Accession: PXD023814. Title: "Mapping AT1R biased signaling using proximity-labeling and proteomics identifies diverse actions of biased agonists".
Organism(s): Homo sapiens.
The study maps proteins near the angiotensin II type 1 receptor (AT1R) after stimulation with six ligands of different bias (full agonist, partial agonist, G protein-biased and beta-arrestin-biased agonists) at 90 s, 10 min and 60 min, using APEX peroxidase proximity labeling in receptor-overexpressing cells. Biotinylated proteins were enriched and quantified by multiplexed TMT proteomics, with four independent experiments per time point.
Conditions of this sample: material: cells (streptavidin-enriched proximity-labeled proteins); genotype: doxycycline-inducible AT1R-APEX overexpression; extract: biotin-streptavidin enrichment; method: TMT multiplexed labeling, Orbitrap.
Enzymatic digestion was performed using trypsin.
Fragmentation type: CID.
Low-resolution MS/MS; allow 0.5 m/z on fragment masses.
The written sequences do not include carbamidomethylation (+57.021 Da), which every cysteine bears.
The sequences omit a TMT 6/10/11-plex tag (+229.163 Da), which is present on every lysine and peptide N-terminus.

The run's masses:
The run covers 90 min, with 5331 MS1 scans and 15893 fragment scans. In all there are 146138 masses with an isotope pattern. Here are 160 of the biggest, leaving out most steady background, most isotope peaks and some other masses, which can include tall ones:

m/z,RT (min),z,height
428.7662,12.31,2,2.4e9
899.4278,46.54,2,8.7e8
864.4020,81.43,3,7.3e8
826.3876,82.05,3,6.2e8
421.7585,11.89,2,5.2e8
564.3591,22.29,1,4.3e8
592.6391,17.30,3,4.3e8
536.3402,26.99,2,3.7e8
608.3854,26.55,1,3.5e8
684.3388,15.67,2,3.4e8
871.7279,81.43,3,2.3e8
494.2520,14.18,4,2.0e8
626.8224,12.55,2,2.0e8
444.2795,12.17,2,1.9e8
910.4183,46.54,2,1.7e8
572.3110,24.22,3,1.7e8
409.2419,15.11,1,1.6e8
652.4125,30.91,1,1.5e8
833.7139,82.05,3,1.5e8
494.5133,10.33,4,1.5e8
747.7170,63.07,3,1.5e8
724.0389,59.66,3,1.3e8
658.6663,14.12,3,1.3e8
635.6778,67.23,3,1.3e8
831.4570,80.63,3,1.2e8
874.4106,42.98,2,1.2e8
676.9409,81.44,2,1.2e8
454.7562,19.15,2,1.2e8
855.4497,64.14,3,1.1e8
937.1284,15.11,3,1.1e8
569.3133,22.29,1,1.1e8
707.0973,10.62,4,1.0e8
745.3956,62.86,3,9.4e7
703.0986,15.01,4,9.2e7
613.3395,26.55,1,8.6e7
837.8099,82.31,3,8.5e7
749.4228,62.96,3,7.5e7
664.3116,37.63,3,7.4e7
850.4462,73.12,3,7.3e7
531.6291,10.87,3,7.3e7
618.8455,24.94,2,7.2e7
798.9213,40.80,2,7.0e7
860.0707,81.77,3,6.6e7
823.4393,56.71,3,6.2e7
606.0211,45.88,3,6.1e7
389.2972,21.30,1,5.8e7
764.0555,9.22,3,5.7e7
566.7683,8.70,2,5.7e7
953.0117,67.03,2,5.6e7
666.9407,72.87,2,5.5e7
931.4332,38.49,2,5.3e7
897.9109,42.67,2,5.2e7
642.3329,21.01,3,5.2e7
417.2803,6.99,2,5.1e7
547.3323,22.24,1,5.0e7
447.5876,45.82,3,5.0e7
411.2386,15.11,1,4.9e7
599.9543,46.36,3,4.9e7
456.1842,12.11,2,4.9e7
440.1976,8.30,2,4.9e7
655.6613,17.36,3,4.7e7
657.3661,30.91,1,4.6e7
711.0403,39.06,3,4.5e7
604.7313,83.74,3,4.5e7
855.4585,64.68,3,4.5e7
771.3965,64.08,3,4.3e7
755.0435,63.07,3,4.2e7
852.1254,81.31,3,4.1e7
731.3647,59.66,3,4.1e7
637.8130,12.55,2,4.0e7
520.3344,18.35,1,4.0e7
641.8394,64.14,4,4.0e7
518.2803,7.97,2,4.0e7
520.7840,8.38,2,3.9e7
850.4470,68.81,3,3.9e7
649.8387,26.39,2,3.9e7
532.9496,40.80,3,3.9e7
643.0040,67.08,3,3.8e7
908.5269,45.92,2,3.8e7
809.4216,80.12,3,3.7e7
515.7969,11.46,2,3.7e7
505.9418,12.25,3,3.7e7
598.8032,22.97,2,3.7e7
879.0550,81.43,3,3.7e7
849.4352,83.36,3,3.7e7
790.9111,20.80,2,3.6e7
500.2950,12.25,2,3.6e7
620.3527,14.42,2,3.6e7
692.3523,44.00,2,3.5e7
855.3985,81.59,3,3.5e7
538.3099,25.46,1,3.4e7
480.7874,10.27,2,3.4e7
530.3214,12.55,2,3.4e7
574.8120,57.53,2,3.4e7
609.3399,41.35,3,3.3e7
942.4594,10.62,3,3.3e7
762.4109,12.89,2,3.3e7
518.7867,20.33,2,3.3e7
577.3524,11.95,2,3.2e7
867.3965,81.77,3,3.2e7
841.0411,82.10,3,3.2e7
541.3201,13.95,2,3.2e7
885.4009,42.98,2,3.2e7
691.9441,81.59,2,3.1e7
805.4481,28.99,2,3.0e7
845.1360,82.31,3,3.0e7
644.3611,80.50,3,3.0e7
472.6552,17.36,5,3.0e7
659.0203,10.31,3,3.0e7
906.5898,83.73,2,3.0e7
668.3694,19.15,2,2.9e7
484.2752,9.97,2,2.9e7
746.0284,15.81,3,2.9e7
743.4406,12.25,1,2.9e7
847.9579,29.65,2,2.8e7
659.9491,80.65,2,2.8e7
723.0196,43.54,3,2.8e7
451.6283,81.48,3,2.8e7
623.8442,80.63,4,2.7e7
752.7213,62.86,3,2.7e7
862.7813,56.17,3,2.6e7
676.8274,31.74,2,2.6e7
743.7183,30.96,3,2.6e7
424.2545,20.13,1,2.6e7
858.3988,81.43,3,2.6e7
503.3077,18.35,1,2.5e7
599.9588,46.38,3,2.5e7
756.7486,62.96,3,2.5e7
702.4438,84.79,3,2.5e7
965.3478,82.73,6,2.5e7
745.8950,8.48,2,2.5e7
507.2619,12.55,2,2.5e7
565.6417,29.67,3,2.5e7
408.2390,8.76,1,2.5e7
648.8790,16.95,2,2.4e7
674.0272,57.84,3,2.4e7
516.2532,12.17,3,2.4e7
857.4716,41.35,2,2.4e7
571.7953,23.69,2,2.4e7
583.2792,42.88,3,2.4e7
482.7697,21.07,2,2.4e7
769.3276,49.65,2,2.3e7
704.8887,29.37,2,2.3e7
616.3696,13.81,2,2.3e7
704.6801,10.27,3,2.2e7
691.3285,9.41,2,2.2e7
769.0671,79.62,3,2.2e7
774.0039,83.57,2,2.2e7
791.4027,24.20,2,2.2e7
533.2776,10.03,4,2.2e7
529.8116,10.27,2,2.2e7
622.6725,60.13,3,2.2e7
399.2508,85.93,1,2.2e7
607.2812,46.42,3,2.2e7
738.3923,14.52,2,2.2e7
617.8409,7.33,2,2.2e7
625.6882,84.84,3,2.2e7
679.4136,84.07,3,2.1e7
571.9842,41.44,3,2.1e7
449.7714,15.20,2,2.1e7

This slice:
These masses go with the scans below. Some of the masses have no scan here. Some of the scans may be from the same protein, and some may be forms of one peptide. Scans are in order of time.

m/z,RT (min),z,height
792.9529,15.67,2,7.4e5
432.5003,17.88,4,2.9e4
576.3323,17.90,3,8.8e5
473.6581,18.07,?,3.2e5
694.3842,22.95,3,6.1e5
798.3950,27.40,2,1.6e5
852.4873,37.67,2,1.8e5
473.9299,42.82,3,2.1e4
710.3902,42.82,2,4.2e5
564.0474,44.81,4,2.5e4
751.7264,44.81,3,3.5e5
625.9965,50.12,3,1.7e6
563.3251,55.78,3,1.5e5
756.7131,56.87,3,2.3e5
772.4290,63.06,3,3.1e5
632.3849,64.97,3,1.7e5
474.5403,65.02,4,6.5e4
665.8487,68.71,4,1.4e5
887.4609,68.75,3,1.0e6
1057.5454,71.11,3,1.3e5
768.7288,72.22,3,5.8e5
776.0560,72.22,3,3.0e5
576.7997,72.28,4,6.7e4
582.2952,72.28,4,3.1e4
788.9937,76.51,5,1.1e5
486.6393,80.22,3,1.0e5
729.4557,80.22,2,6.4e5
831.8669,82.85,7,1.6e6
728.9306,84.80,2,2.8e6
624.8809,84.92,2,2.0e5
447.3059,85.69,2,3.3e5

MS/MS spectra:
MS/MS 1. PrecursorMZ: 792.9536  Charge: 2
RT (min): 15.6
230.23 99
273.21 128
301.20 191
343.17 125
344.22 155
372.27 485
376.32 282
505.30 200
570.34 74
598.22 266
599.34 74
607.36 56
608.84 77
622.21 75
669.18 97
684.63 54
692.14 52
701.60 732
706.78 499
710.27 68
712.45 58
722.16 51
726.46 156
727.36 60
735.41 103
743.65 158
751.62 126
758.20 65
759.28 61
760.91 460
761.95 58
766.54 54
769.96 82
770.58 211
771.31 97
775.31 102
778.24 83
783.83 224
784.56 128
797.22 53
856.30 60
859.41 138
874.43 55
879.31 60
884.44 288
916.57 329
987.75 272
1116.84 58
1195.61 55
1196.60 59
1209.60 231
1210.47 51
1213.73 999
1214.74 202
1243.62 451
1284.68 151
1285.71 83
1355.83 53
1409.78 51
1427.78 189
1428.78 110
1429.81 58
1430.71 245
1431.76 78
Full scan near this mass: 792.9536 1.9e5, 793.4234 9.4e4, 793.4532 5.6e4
Peptide call: AAPEAGASPVEK
Probability: 0.99
Lower-ranked matches: none in contention
Labelled peaks: y1+ (376.32), y2+ (505.30), y4+ (701.60), y6+ (859.41), y7+ (916.57), y8+ (987.75), y10+ (1213.73), y10++ (607.36), y11+ (1284.68), b1+ (301.20), b2+ (372.27), b4+ (598.22), b6+ (726.46), b8+ (884.44), b11+ (1209.60), y10-H2O+ (1195.61), y10-NH3+ (1196.60), a1+ (273.21), a2+ (344.22), a4+ (570.34), parent-H2O++ (783.83), b4+ M+1 (599.34), b6+ M+1 (727.36), b11+ M+1 (1210.47), y10+ M+1 (1214.74), y11+ M+1 (1285.71)

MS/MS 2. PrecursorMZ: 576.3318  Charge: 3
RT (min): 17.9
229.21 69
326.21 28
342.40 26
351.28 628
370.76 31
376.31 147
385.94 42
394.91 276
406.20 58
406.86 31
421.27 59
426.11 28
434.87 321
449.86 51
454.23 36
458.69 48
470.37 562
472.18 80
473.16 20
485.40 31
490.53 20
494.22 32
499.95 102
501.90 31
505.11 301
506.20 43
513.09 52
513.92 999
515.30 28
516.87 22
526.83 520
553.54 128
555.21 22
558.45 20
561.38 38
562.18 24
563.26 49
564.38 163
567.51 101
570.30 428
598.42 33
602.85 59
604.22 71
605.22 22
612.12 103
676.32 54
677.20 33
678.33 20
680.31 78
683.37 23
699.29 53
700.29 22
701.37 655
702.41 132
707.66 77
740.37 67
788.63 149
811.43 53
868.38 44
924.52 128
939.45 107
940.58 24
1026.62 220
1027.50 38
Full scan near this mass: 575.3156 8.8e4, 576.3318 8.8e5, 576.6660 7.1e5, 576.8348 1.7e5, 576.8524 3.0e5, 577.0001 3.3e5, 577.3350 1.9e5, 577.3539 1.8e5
Against scan 1, the neutral mass is about 142.08 Da heavier. Recurring here: scan 1's y1+, y2+ and y4+. Shifted by that mass: scan 1's b4+ to 740.37 (b6+ here), b6+ to 868.38 (b8+ here), b8+ to 1026.62 (b10+ here).
Peptide call: AAAAPEAGASPVEK
Probability: 0.99
Lower-ranked matches: none in contention
Labelled peaks: y1+ (376.31), y2+ (505.11), y3+ (604.22), y4+ (701.37), y4++ (351.28), y5+ (788.63), y5++ (394.91), y7++ (458.69), y8++ (494.22), b6+ (740.37), b7+ (811.43), b7++ (406.20), b8+ (868.38), b8++ (434.87), b9+ (939.45), b9++ (470.37), b10+ (1026.62), b10++ (513.92), b12++ (612.12), b13++ (676.32), y4-H2O+ (683.37), b11-H2O++ (553.54), parent-H2O+++ (570.30), y2+ M+1 (506.20), y3+ M+1 (605.22), y4+ M+1 (702.41), b9+ M+1 (940.58), b10+ M+1 (1027.50)

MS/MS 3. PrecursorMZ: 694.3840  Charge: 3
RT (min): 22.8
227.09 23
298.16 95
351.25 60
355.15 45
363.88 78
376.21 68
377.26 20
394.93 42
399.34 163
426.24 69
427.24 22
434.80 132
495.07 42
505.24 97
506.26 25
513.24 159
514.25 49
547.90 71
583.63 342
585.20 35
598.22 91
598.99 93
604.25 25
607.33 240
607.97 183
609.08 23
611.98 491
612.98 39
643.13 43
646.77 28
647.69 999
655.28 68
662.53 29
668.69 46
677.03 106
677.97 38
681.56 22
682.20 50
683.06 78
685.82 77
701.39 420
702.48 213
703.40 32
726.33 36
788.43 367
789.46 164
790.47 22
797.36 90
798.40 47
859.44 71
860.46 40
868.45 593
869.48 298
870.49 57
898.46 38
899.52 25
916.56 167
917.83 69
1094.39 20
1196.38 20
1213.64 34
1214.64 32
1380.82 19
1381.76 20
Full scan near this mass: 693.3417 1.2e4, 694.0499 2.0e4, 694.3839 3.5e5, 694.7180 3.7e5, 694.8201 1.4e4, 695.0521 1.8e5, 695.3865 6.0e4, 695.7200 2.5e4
Compared with scan 2, the neutral mass is about 354.16 Da heavier. The peaks in common include scan 2's y1+, y2+, y3+, y4+, y4++ and y5+. Shifted by that mass, divided by the ion's charge: that scan's b6+ to 1094.39 (b10+ here), b7++ to 583.63 (b11++ here), b8++ to 611.98 (b12++ here), b9++ to 647.69 (b13++ here).
Peptide call: GEPAAAAAPEAGASPVEK
Probability: 0.99
Lower-ranked matches: none in contention
Labelled peaks: y1+ (376.21), y2+ (505.24), y3+ (604.25), y4+ (701.39), y4++ (351.25), y5+ (788.43), y6+ (859.44), y7+ (916.56), y10+ (1213.64), y10++ (607.33), b3+ (513.24), b5+ (655.28), b6+ (726.33), b7+ (797.36), b7++ (399.34), b8+ (868.45), b8++ (434.80), b10+ (1094.39), b10++ (547.90), b11++ (583.63), b12++ (611.98), b13++ (647.69), y10-H2O++ (598.22), y1+ M+1 (377.26), y2+ M+1 (506.26), b3+ M+1 (514.25), y4+ M+1 (702.48), y5+ M+1 (789.46), b7+ M+1 (798.40), y6+ M+1 (860.46), b8+ M+1 (869.48), y10+ M+1 (1214.64)

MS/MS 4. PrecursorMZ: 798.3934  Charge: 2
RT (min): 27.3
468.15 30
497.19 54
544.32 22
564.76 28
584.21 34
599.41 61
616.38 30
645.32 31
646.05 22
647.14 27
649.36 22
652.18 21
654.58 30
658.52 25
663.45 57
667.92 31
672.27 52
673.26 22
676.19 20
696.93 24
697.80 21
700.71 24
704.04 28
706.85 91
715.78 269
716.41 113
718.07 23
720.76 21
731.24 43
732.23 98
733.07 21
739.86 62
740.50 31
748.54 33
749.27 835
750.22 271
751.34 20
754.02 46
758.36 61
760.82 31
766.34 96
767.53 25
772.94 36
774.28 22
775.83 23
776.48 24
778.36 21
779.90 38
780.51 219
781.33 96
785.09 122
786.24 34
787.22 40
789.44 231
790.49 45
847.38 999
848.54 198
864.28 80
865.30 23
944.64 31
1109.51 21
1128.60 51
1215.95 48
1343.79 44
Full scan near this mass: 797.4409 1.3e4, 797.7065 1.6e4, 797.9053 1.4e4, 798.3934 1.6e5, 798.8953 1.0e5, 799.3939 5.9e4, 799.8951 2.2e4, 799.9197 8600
Peptide call: LGGSTSDPPSSQSF
Probability: 0.99
Lower-ranked matches: none in contention
Labelled peaks: y4+ (468.15), y6+ (652.18), y7+ (749.27), y8+ (864.28), b4+ (544.32), b5+ (645.32), b7+ (847.38), b10+ (1128.60), b12+ (1343.79), y7-H2O+ (731.24), b6+ or y7-NH3+ (732.23), parent-H2O++ (789.44), y7+ M+1 (750.22), b7+ M+1 (848.54), y8+ M+1 (865.30)

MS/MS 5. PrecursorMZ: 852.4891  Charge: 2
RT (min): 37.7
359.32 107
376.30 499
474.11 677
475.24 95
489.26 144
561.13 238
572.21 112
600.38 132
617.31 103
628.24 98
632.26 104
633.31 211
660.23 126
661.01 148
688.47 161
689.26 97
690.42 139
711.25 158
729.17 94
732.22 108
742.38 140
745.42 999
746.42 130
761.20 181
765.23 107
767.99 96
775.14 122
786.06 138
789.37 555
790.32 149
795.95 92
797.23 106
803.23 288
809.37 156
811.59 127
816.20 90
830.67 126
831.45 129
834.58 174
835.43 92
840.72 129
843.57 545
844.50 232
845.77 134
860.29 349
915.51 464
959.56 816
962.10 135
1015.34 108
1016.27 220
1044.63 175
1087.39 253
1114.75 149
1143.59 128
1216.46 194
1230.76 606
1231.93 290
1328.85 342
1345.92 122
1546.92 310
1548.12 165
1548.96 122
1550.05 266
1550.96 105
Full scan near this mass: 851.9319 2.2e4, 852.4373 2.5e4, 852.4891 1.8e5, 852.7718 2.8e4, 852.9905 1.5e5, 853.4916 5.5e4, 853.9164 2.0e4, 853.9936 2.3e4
Peptide call: EDSVEAVGAQLK
Probability: 0.99
Lower-ranked matches: none in contention
Labelled peaks: y1+ (376.30), y2+ (489.26), y3+ (617.31), y4+ (688.47), y5+ (745.42), y7+ (915.51), y8+ (1044.63), y9+ (1143.59), y9++ (572.21), y10+ (1230.76), y11+ (1345.92), b1+ (359.32), b2+ (474.11), b3+ (561.13), b4+ (660.23), b5+ (789.37), b6+ (860.29), b7+ (959.56), b8+ (1016.27), b9+ (1087.39), b11+ (1328.85), y3-NH3+ (600.38), a4+ (632.26), a5+ (761.20), parent-H2O++ (843.57), b2+ M+1 (475.24), y5+ M+1 (746.42), b5+ M+1 (790.32), y10+ M+1 (1231.93)

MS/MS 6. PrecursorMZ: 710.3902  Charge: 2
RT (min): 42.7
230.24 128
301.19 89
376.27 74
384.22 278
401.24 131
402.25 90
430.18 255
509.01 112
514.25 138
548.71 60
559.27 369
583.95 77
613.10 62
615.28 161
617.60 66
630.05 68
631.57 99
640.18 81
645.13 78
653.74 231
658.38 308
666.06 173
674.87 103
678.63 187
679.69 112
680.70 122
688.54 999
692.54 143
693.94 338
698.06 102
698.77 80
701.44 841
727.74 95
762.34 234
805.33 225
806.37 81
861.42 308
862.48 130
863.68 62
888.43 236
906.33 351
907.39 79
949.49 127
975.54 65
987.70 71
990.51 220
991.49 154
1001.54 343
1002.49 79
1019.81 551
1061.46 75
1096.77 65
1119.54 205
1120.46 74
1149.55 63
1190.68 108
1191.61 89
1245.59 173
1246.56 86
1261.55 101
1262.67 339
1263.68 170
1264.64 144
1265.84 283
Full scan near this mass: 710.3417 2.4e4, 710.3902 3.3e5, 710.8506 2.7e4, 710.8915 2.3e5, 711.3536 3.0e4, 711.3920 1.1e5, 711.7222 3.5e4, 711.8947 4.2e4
Peptide call: AEEVFTLPER
Probability: 0.99
Lower-ranked matches: none in contention
Labelled peaks: y3+ (401.24), y4+ (514.25), y5+ (615.28), y6+ (762.34), y7+ (861.42), y8+ (990.51), y9+ (1119.54), b1+ (301.19), b2+ (430.18), b3+ (559.27), b4+ (658.38), b5+ (805.33), b6+ (906.33), b9+ (1245.59), y3-NH3+ (384.22), b6-H2O+ (888.43), b7-H2O+ (1001.54), parent-H2O++ (701.44), b5+ M+1 (806.37), y7+ M+1 (862.48), b6+ M+1 (907.39), y8+ M+1 (991.49), y9+ M+1 (1120.46), b9+ M+1 (1246.56)

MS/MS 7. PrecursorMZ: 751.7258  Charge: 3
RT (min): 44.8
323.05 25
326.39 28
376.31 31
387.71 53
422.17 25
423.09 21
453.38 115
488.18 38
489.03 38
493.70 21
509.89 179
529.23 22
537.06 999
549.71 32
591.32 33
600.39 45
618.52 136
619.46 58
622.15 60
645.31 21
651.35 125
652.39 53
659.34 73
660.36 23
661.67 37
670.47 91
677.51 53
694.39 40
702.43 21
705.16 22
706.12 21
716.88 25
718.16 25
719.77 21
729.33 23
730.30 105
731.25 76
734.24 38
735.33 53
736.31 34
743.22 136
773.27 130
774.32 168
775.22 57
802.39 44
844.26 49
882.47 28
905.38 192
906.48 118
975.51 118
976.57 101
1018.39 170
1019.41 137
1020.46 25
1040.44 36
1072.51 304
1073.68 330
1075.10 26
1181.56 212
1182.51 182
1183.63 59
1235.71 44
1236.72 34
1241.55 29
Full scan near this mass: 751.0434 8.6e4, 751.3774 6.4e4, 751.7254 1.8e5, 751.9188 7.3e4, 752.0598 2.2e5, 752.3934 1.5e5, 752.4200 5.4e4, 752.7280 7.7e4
Peptide call: DTQAEMIYPPQVPEHLR
Probability: 0.99
Lower-ranked matches: none in contention
Labelled peaks: y5+ (651.35), y8+ (975.51), y9+ (1072.51), y10+ (1235.71), y10++ (618.52), b4+ (645.31), b5+ (774.32), b6+ (905.38), b6++ (453.38), b7+ (1018.39), b7++ (509.89), b8+ (1181.56), b8++ (591.32), y9++ or y13+++ (537.06), y5+ M+1 (652.39), b5+ M+1 (775.22), b6+ M+1 (906.48), b7+ M+1 (1019.41), b8+ M+1 (1182.51), y10+ M+1 (1236.72)

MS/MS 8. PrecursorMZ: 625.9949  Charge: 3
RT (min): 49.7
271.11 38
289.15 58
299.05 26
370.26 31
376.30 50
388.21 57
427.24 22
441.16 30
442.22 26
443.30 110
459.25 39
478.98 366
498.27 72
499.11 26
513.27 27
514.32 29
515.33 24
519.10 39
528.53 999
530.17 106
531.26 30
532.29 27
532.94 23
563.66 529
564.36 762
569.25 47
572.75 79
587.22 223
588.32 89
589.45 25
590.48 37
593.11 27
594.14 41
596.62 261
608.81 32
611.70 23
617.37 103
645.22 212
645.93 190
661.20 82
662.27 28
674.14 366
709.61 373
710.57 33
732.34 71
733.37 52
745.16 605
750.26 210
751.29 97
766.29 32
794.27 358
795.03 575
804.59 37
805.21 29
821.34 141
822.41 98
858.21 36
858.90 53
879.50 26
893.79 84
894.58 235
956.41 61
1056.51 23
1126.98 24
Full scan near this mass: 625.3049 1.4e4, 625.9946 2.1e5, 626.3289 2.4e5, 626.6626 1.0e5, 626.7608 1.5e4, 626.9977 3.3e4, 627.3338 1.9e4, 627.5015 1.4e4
Peptide call: unknown

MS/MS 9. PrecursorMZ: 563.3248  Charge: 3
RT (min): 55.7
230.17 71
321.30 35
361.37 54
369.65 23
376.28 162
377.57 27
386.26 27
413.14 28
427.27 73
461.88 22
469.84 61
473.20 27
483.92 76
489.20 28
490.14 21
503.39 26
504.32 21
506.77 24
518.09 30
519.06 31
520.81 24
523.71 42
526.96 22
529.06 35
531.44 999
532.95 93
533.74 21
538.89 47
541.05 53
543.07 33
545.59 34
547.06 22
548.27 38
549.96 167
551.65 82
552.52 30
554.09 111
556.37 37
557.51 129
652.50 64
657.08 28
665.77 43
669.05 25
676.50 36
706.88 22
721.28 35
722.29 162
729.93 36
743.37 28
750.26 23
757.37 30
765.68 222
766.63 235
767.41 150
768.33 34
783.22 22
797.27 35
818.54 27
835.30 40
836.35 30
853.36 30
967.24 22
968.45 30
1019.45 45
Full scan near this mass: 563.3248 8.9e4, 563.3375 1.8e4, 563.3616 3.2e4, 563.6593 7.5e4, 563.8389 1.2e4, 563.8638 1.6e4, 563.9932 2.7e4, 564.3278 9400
Peptide call: RPWPSLCWK
Probability: 0.85
Lower-ranked matches: none in contention
Labelled peaks: y1+ (376.28), y3+ (722.29), y6+ (1019.45), b1+ (386.26), b4+ (766.63), b5+ (853.36), parent-H2O+++ (557.51)

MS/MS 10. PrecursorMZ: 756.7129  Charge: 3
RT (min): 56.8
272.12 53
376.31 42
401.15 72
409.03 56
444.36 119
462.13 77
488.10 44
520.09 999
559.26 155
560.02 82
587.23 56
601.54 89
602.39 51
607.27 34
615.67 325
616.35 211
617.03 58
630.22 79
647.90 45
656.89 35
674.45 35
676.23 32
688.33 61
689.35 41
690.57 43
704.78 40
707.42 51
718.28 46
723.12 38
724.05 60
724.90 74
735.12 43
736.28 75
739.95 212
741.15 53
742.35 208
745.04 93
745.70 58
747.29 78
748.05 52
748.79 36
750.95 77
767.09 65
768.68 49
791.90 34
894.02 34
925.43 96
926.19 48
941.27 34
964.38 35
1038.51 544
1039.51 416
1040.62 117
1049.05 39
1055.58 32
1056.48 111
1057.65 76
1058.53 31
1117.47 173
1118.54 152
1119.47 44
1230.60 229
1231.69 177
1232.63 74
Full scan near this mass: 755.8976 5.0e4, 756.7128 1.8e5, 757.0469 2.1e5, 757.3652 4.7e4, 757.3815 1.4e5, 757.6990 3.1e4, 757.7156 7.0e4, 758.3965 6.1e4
Peptide call: TMPAEGADDIPGPVTWEPR
Probability: 0.99
Lower-ranked matches: none in contention
Labelled peaks: y2+ (272.12), y3+ (401.15), y4+ (587.23), y5+ (688.33), y9+ (1038.51), y9++ (520.09), b2+ (462.13), b4+ (630.22), b9+ (1117.47), b10+ (1230.60), b10++ (615.67), b5-NH3+ (742.35), b16-H2O++ (925.43), b7++ or b2-H2O+ (444.36), b3+ or b9++ (559.26), y9+ M+1 (1039.51), b9+ M+1 (1118.54), b10+ M+1 (1231.69)

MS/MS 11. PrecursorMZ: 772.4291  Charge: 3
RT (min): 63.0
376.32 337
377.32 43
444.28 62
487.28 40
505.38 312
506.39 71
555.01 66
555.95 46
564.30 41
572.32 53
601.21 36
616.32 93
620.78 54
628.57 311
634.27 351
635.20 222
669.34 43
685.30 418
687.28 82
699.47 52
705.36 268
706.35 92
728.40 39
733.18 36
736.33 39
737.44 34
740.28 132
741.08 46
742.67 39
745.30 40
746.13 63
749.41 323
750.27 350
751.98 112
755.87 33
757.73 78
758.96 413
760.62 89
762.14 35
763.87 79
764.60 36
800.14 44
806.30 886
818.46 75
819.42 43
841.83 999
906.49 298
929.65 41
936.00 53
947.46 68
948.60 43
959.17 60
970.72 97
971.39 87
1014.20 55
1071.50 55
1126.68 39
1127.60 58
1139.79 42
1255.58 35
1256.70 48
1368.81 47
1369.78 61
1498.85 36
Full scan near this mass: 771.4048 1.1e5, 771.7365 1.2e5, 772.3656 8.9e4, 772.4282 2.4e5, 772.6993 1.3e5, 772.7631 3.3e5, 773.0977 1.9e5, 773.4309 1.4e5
Peptide call: TLPQQESLEIELAEEK
Probability: 0.99
Lower-ranked matches: none in contention
Labelled peaks: y1+ (376.32), y2+ (505.38), y3+ (634.27), y4+ (705.36), y5+ (818.46), y6+ (947.46), b2+ (444.28), b4+ (669.34), b8+ (1126.68), b9+ (1255.58), b9++ (628.57), b10+ (1368.81), b10++ (685.30), b11++ (749.41), b12++ (806.30), b13++ (841.83), b15++ (970.72), y2-H2O+ (487.28), y3-H2O+ (616.32), y4-H2O+ (687.28), b11-H2O++ (740.28), y1+ M+1 (377.32), y2+ M+1 (506.39), y4+ M+1 (706.35), y5+ M+1 (819.42), y6+ M+1 (948.60)

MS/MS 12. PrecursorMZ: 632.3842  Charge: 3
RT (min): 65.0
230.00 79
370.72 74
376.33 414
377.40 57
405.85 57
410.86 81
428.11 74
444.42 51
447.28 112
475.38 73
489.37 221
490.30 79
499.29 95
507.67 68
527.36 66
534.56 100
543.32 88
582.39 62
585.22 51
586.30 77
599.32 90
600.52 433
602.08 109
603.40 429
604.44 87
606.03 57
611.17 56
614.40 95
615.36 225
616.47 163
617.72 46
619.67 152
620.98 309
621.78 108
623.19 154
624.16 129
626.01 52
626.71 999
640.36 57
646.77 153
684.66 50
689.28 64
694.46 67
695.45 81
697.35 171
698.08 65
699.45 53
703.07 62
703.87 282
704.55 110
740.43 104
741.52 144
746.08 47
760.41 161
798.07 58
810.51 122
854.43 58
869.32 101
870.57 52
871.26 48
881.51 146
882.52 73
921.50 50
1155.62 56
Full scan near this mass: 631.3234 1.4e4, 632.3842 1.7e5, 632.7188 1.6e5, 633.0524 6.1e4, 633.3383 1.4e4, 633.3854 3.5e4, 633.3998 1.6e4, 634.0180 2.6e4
Peptide call: ALLLGLACNHNLK
Probability: 0.99
Lower-ranked matches: none in contention
Labelled peaks: y1+ (376.33), y2+ (489.37), y3+ (603.40), y4+ (740.43), y4++ (370.72), y5+ (854.43), y6++ (507.67), y7++ (543.32), y11++ (741.52), y12++ (798.07), b3+ (527.36), b4+ (640.36), b5+ (697.35), b6+ (810.51), b6++ (405.85), b7+ (881.51), b9+ (1155.62), b10++ (646.77), b11++ (703.87), b12++ (760.41), y3-NH3+ (586.30), a3+ or y6-NH3++ (499.29), parent-H2O+++ (626.71), y1+ M+1 (377.40), y2+ M+1 (490.30), y3+ M+1 (604.44), b7+ M+1 (882.52)

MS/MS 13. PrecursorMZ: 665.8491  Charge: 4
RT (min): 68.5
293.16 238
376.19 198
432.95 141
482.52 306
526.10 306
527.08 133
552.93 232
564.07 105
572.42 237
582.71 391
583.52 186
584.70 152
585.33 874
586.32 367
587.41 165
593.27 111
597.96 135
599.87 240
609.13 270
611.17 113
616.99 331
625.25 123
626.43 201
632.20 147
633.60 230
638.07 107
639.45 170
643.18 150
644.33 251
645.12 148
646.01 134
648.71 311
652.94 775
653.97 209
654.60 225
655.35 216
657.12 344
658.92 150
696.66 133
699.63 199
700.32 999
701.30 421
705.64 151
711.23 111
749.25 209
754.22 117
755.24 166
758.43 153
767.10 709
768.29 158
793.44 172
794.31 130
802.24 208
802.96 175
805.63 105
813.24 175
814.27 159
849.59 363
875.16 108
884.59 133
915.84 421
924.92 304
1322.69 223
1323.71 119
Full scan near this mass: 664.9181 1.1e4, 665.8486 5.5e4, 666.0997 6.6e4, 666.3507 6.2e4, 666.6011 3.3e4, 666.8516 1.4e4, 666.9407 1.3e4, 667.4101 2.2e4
Peptide call: SLYSSPVNSSAPLAEDIDPELAR
Probability: 0.90
Lower-ranked matches: none in contention
Labelled peaks: y5+ (585.33), y5++ (293.16), y6+ (700.32), y7+ (813.24), y13++ (705.64), y16++ (849.59), b3+ (593.27), b11+ (1322.69), b13++ (767.10), b16++ (924.92), b11-H2O++ (652.94), b14-H2O++ (793.44), y14++ or b5-H2O+ (749.25), y5+ M+1 (586.32), y6+ M+1 (701.30), b11+ M+1 (1323.71)

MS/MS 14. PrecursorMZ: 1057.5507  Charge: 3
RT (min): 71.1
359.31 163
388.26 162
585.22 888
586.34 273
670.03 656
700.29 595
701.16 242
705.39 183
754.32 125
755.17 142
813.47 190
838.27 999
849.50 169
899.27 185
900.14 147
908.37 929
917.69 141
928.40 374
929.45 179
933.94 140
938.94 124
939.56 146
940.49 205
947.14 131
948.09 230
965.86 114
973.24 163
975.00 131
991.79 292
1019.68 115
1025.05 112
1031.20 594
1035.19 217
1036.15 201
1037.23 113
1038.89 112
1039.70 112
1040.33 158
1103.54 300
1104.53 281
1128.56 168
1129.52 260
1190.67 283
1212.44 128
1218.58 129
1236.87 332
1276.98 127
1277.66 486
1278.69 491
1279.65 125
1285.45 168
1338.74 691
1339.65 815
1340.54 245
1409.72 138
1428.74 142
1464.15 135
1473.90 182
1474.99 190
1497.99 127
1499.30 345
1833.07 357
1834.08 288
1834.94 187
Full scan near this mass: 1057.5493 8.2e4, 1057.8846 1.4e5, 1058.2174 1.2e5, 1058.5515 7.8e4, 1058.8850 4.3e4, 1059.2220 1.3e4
Compared with scan 13, this peptide measures about 510.26 Da heavier. Recurring here: scan 13's y5+, y6+, y7+, y13++ and y16++. Moved by the same mass: that scan's b3+ to 1103.54 (b9+ here), b11+ to 1833.07 (b17+ here).
Peptide call: SAPPASSLYSSPVNSSAPLAEDIDPELAR
Probability: 0.99
Lower-ranked matches: none in contention
Labelled peaks: y3+ (359.31), y5+ (585.22), y6+ (700.29), y7+ (813.47), y8+ (928.40), y10+ (1128.56), y12+ (1338.74), y12++ (670.03), y13+ (1409.72), y13++ (705.39), y16++ (849.50), y17++ (899.27), b2+ (388.26), b8+ (940.49), b9+ (1103.54), b10+ (1190.67), b11+ (1277.66), b13+ (1473.90), b15++ (838.27), b17+ (1833.07), b18++ (965.86), y5+ M+1 (586.34), y6+ M+1 (701.16), y8+ M+1 (929.45), b11+ M+1 (1278.69), b13+ M+1 (1474.99), b17+ M+1 (1834.08)

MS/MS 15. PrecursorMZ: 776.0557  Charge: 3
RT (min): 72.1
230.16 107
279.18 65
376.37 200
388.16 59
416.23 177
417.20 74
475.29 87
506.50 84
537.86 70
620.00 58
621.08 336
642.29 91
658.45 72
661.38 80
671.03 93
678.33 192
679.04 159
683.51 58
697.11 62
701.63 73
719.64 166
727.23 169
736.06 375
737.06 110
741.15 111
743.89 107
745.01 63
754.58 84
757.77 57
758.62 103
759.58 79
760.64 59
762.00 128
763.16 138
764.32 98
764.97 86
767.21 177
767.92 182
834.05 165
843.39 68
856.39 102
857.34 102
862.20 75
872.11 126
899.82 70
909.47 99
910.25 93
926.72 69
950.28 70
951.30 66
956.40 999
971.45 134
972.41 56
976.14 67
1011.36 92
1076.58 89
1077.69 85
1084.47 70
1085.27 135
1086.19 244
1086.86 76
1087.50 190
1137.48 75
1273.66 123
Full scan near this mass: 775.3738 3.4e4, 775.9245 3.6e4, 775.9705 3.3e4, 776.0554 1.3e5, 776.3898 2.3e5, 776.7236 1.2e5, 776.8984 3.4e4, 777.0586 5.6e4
Peptide call: WPEVDDDSIEDLGEVK plus a sodium ion in place of a proton (+21.982 Da), site not determined
Probability: 0.90
Lower-ranked matches: none in contention
Labelled peaks: y1+ (376.37), y2+ (475.29), y4+ (661.38), y9++ (621.08), y10++ (678.33), y11++ (736.06), y15++ (956.40), b1+ (416.23), b3+ (642.29), b5+ (856.39), b6+ (971.45), b10++ (719.64), b13++ (862.20), b14++ (926.72), b15++ (976.14), b11-H2O++ (767.92), b6+ M+1 (972.41)

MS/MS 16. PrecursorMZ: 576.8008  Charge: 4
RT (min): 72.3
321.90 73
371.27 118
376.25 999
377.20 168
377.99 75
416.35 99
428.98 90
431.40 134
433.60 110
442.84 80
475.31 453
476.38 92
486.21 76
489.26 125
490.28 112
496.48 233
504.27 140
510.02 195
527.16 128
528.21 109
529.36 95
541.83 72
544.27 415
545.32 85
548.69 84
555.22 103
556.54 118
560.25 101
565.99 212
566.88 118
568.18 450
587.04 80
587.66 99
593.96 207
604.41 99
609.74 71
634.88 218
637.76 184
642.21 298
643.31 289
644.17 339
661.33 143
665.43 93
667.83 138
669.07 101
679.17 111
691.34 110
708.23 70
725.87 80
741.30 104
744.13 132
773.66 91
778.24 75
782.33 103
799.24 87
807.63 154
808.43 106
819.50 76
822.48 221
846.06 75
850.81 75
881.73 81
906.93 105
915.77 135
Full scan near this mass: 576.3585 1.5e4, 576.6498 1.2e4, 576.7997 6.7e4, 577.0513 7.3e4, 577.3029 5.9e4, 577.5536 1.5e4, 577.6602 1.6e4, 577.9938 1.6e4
Against scan 15, the neutral mass is about 21.97 Da lighter. Recurring here: that scan's b1+, b3+, y1+, y2+ and y4+. Moved by the same mass, divided by the ion's charge: that scan's b10++ to 708.23, b13++ to 850.81, y9++ to 609.74.
Peptide call: WPEVDDDSIEDLGEVK
Probability: 0.99
Lower-ranked matches: none in contention
Labelled peaks: y1+ (376.25), y2+ (475.31), y3+ (604.41), y4+ (661.33), y9++ (609.74), y12++ (782.33), b1+ (416.35), b3+ (642.21), b4+ (741.30), b6++ (486.21), b9++ (644.17), b10++ (708.23), b12++ (822.48), b13++ (850.81), y1+ M+1 (377.20), y2+ M+1 (476.38)

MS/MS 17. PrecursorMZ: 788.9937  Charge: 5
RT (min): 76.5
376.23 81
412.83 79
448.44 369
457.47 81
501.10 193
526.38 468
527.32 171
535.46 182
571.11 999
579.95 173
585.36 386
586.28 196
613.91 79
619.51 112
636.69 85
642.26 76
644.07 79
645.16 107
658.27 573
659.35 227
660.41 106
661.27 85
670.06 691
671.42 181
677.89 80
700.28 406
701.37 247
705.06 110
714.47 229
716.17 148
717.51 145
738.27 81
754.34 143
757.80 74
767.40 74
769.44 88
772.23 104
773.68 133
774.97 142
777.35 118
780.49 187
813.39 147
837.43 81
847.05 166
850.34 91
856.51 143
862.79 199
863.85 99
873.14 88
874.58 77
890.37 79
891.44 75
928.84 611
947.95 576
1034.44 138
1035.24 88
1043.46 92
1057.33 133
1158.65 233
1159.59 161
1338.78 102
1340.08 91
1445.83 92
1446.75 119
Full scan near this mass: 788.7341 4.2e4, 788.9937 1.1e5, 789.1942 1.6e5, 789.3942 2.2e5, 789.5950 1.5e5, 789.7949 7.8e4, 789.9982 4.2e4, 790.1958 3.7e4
Relative to scan 14, the neutral mass is about 770.30 Da heavier. Recurring here: that scan's y5+, y6+, y7+, y12+ and y12++. Moved by the same mass: that scan's b2+ to 1158.65 (b10+ here).
Peptide call: AEPMPSASSAPPASSLYSSPVNSSAPLAEDIDPELAR
Probability: 0.90
Lower-ranked matches: none in contention
Labelled peaks: y5+ (585.36), y6+ (700.28), y7+ (813.39), y9+ (1057.33), y12+ (1338.78), y12++ (670.06), y18++ (947.95), y20++ (1034.44), b4+ (658.27), b10+ (1158.65), y5+ M+1 (586.28), b4+ M+1 (659.35), b10+ M+1 (1159.59)

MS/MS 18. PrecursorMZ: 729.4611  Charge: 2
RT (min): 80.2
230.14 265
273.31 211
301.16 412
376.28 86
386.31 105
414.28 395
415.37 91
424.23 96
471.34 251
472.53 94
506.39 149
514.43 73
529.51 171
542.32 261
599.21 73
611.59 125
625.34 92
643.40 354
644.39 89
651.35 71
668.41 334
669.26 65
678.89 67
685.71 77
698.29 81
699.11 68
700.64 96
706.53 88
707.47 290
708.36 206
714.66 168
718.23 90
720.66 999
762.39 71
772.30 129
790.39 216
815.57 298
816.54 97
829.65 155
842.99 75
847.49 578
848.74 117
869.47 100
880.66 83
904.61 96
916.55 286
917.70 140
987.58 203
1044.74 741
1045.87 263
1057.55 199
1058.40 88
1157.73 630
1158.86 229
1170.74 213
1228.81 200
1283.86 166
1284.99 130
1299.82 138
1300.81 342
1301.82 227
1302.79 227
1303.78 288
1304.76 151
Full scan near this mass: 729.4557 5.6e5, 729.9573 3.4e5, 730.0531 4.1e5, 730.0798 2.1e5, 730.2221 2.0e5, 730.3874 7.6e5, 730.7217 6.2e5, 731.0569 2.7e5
Peptide call: ALGATFGPLLLR
Probability: 0.99
Lower-ranked matches: none in contention
Labelled peaks: y6+ (668.41), y7+ (815.57), y8+ (916.55), y9+ (987.58), y10+ (1044.74), y11+ (1157.73), b1+ (301.16), b2+ (414.28), b3+ (471.34), b4+ (542.32), b5+ (643.40), b6+ (790.39), b7+ (847.49), b9+ (1057.55), b10+ (1170.74), b11+ (1283.86), y6-NH3+ (651.35), b5-H2O+ (625.34), a1+ (273.31), a2+ (386.31), a6+ (762.39), parent-H2O++ (720.66), b2+ M+1 (415.37), b3+ M+1 (472.53), b5+ M+1 (644.39), y6+ M+1 (669.26), y7+ M+1 (816.54), y8+ M+1 (917.70), y10+ M+1 (1045.87), b9+ M+1 (1058.40), y11+ M+1 (1158.86), b11+ M+1 (1284.99)

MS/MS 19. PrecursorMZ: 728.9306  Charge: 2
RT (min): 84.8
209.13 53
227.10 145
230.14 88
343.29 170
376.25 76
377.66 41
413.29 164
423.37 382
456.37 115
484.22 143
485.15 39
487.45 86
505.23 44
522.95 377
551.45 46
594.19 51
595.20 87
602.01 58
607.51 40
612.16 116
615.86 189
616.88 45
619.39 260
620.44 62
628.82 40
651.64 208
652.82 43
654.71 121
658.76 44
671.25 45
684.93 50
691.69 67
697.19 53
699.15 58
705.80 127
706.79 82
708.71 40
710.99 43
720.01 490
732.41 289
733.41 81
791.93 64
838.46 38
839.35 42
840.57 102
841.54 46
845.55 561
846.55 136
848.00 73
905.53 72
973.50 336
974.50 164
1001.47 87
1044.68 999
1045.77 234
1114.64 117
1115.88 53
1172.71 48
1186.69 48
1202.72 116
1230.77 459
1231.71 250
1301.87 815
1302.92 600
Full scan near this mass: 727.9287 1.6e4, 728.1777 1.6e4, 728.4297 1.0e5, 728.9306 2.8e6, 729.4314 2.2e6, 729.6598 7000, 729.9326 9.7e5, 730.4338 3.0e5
Peptide call: ILYLIQAWAH
Probability: 0.99
Lower-ranked matches: none in contention
Labelled peaks: y2+ (227.10), y3+ (413.29), y4+ (484.22), y5+ (612.16), y7+ (838.46), y8+ (1001.47), y9+ (1114.64), b1+ (343.29), b2+ (456.37), b3+ (619.39), b4+ (732.41), b5+ (845.55), b6+ (973.50), b7+ (1044.68), b8+ (1230.77), b9+ (1301.87), y2-H2O+ (209.13), y5-H2O+ (594.19), y5-NH3+ (595.20), a8+ (1202.72), parent-H2O++ (720.01), y4+ M+1 (485.15), b3+ M+1 (620.44), b4+ M+1 (733.41), b5+ M+1 (846.55), b6+ M+1 (974.50), b7+ M+1 (1045.77), b8+ M+1 (1231.71), b9+ M+1 (1302.92)

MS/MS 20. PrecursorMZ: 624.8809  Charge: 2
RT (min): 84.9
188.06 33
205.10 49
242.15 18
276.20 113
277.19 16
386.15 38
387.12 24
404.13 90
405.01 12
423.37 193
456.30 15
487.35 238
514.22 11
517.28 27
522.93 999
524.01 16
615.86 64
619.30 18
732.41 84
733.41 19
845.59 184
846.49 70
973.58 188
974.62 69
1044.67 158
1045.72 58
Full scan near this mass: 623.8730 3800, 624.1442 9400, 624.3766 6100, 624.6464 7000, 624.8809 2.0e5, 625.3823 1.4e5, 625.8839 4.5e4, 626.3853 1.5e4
Against scan 19, this peptide measures about 208.10 Da lighter. Shared peaks include that scan's b2+, b4+, b5+, b6+ and b7+. Shifted by that mass: scan 19's y3+ to 205.10 (y1+ here), y4+ to 276.20 (y2+ here), y5+ to 404.13 (y3+ here).
Peptide call: ILYLIQAW
Probability: 0.99
Lower-ranked matches: none in contention
Labelled peaks: y1+ (205.10), y2+ (276.20), y3+ (404.13), y4+ (517.28), b2+ (456.30), b4+ (732.41), b5+ (845.59), b6+ (973.58), b7+ (1044.67), y1-NH3+ (188.06), y3-H2O+ (386.15), parent-H2O++ (615.86), y3+ M+1 (405.01), b4+ M+1 (733.41), b5+ M+1 (846.49), b6+ M+1 (974.62), b7+ M+1 (1045.72)

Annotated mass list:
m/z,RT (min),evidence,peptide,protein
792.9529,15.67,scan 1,AAPEAGASPVEK,MARCKS
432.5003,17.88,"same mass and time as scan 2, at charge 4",AAAAPEAGASPVEK,MARCKS
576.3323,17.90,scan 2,AAAAPEAGASPVEK,MARCKS
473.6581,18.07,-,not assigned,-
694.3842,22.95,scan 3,GEPAAAAAPEAGASPVEK,MARCKS
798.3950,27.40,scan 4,LGGSTSDPPSSQSF,SNTB1
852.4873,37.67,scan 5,EDSVEAVGAQLK,PIK3R2
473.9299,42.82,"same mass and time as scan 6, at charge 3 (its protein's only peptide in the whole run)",AEEVFTLPER,NHSL2 (rests on one peptide)
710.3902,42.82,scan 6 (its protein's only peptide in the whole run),AEEVFTLPER,NHSL2 (rests on one peptide)
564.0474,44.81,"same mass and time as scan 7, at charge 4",DTQAEMIYPPQVPEHLR,PTGS2
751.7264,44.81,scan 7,DTQAEMIYPPQVPEHLR,PTGS2
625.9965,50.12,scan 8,not assigned,-
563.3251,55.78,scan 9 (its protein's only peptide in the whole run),RPWPSLCWK,NRSN2 (rests on one peptide)
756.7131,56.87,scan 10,TMPAEGADDIPGPVTWEPR,IGF1R
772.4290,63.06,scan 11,TLPQQESLEIELAEEK,CARMIL1
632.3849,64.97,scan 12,ALLLGLACNHNLK,CARMIL1
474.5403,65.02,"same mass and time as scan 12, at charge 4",ALLLGLACNHNLK,CARMIL1
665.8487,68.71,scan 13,SLYSSPVNSSAPLAEDIDPELAR,HGS
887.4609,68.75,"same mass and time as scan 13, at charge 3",SLYSSPVNSSAPLAEDIDPELAR,HGS
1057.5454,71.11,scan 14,SAPPASSLYSSPVNSSAPLAEDIDPELAR,HGS
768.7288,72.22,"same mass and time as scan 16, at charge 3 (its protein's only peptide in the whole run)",WPEVDDDSIEDLGEVK,DENR (rests on one peptide)
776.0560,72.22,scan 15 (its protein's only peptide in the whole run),"WPEVDDDSIEDLGEVK, carrying a sodium ion in place of a proton (+21.982 Da) at an undetermined site",DENR (rests on one peptide)
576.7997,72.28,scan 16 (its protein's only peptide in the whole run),WPEVDDDSIEDLGEVK,DENR (rests on one peptide)
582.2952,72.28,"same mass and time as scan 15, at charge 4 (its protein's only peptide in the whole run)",WPEVDDDSIEDLGEVK + a sodium ion in place of a proton (+21.982 Da) (site open),DENR (rests on one peptide)
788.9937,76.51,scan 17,AEPMPSASSAPPASSLYSSPVNSSAPLAEDIDPELAR,HGS
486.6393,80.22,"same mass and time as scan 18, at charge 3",ALGATFGPLLLR,PIK3R2
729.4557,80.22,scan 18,ALGATFGPLLLR,PIK3R2
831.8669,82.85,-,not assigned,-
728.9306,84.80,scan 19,ILYLIQAWAH,HGS
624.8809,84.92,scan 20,ILYLIQAW,HGS
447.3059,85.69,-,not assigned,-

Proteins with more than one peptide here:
- Scans 1, 2 and 3: 3 peptides of Myristoylated alanine-rich C-kinase substrate (MARCKS, P29966). These scans cover residues 88-105 of its 332 residues.
- Scans 5 and 18: 2 peptides of Phosphatidylinositol 3-kinase regulatory subunit beta (PIK3R2, O00459). These scans cover residues 245-256 and 436-447 of its 728 residues.
- Scans 11 and 12: 2 peptides of F-actin-uncapping protein LRRC16A (CARMIL1, Q5VZK9). These scans cover residues 443-455 and 874-889 of its 1371 residues.
- Scans 13, 14, 17, 19 and 20: 5 peptides of Hepatocyte growth factor-regulated tyrosine kinase substrate (HGS, O14964). These scans cover residues 108-117 and 292-328 of its 777 residues.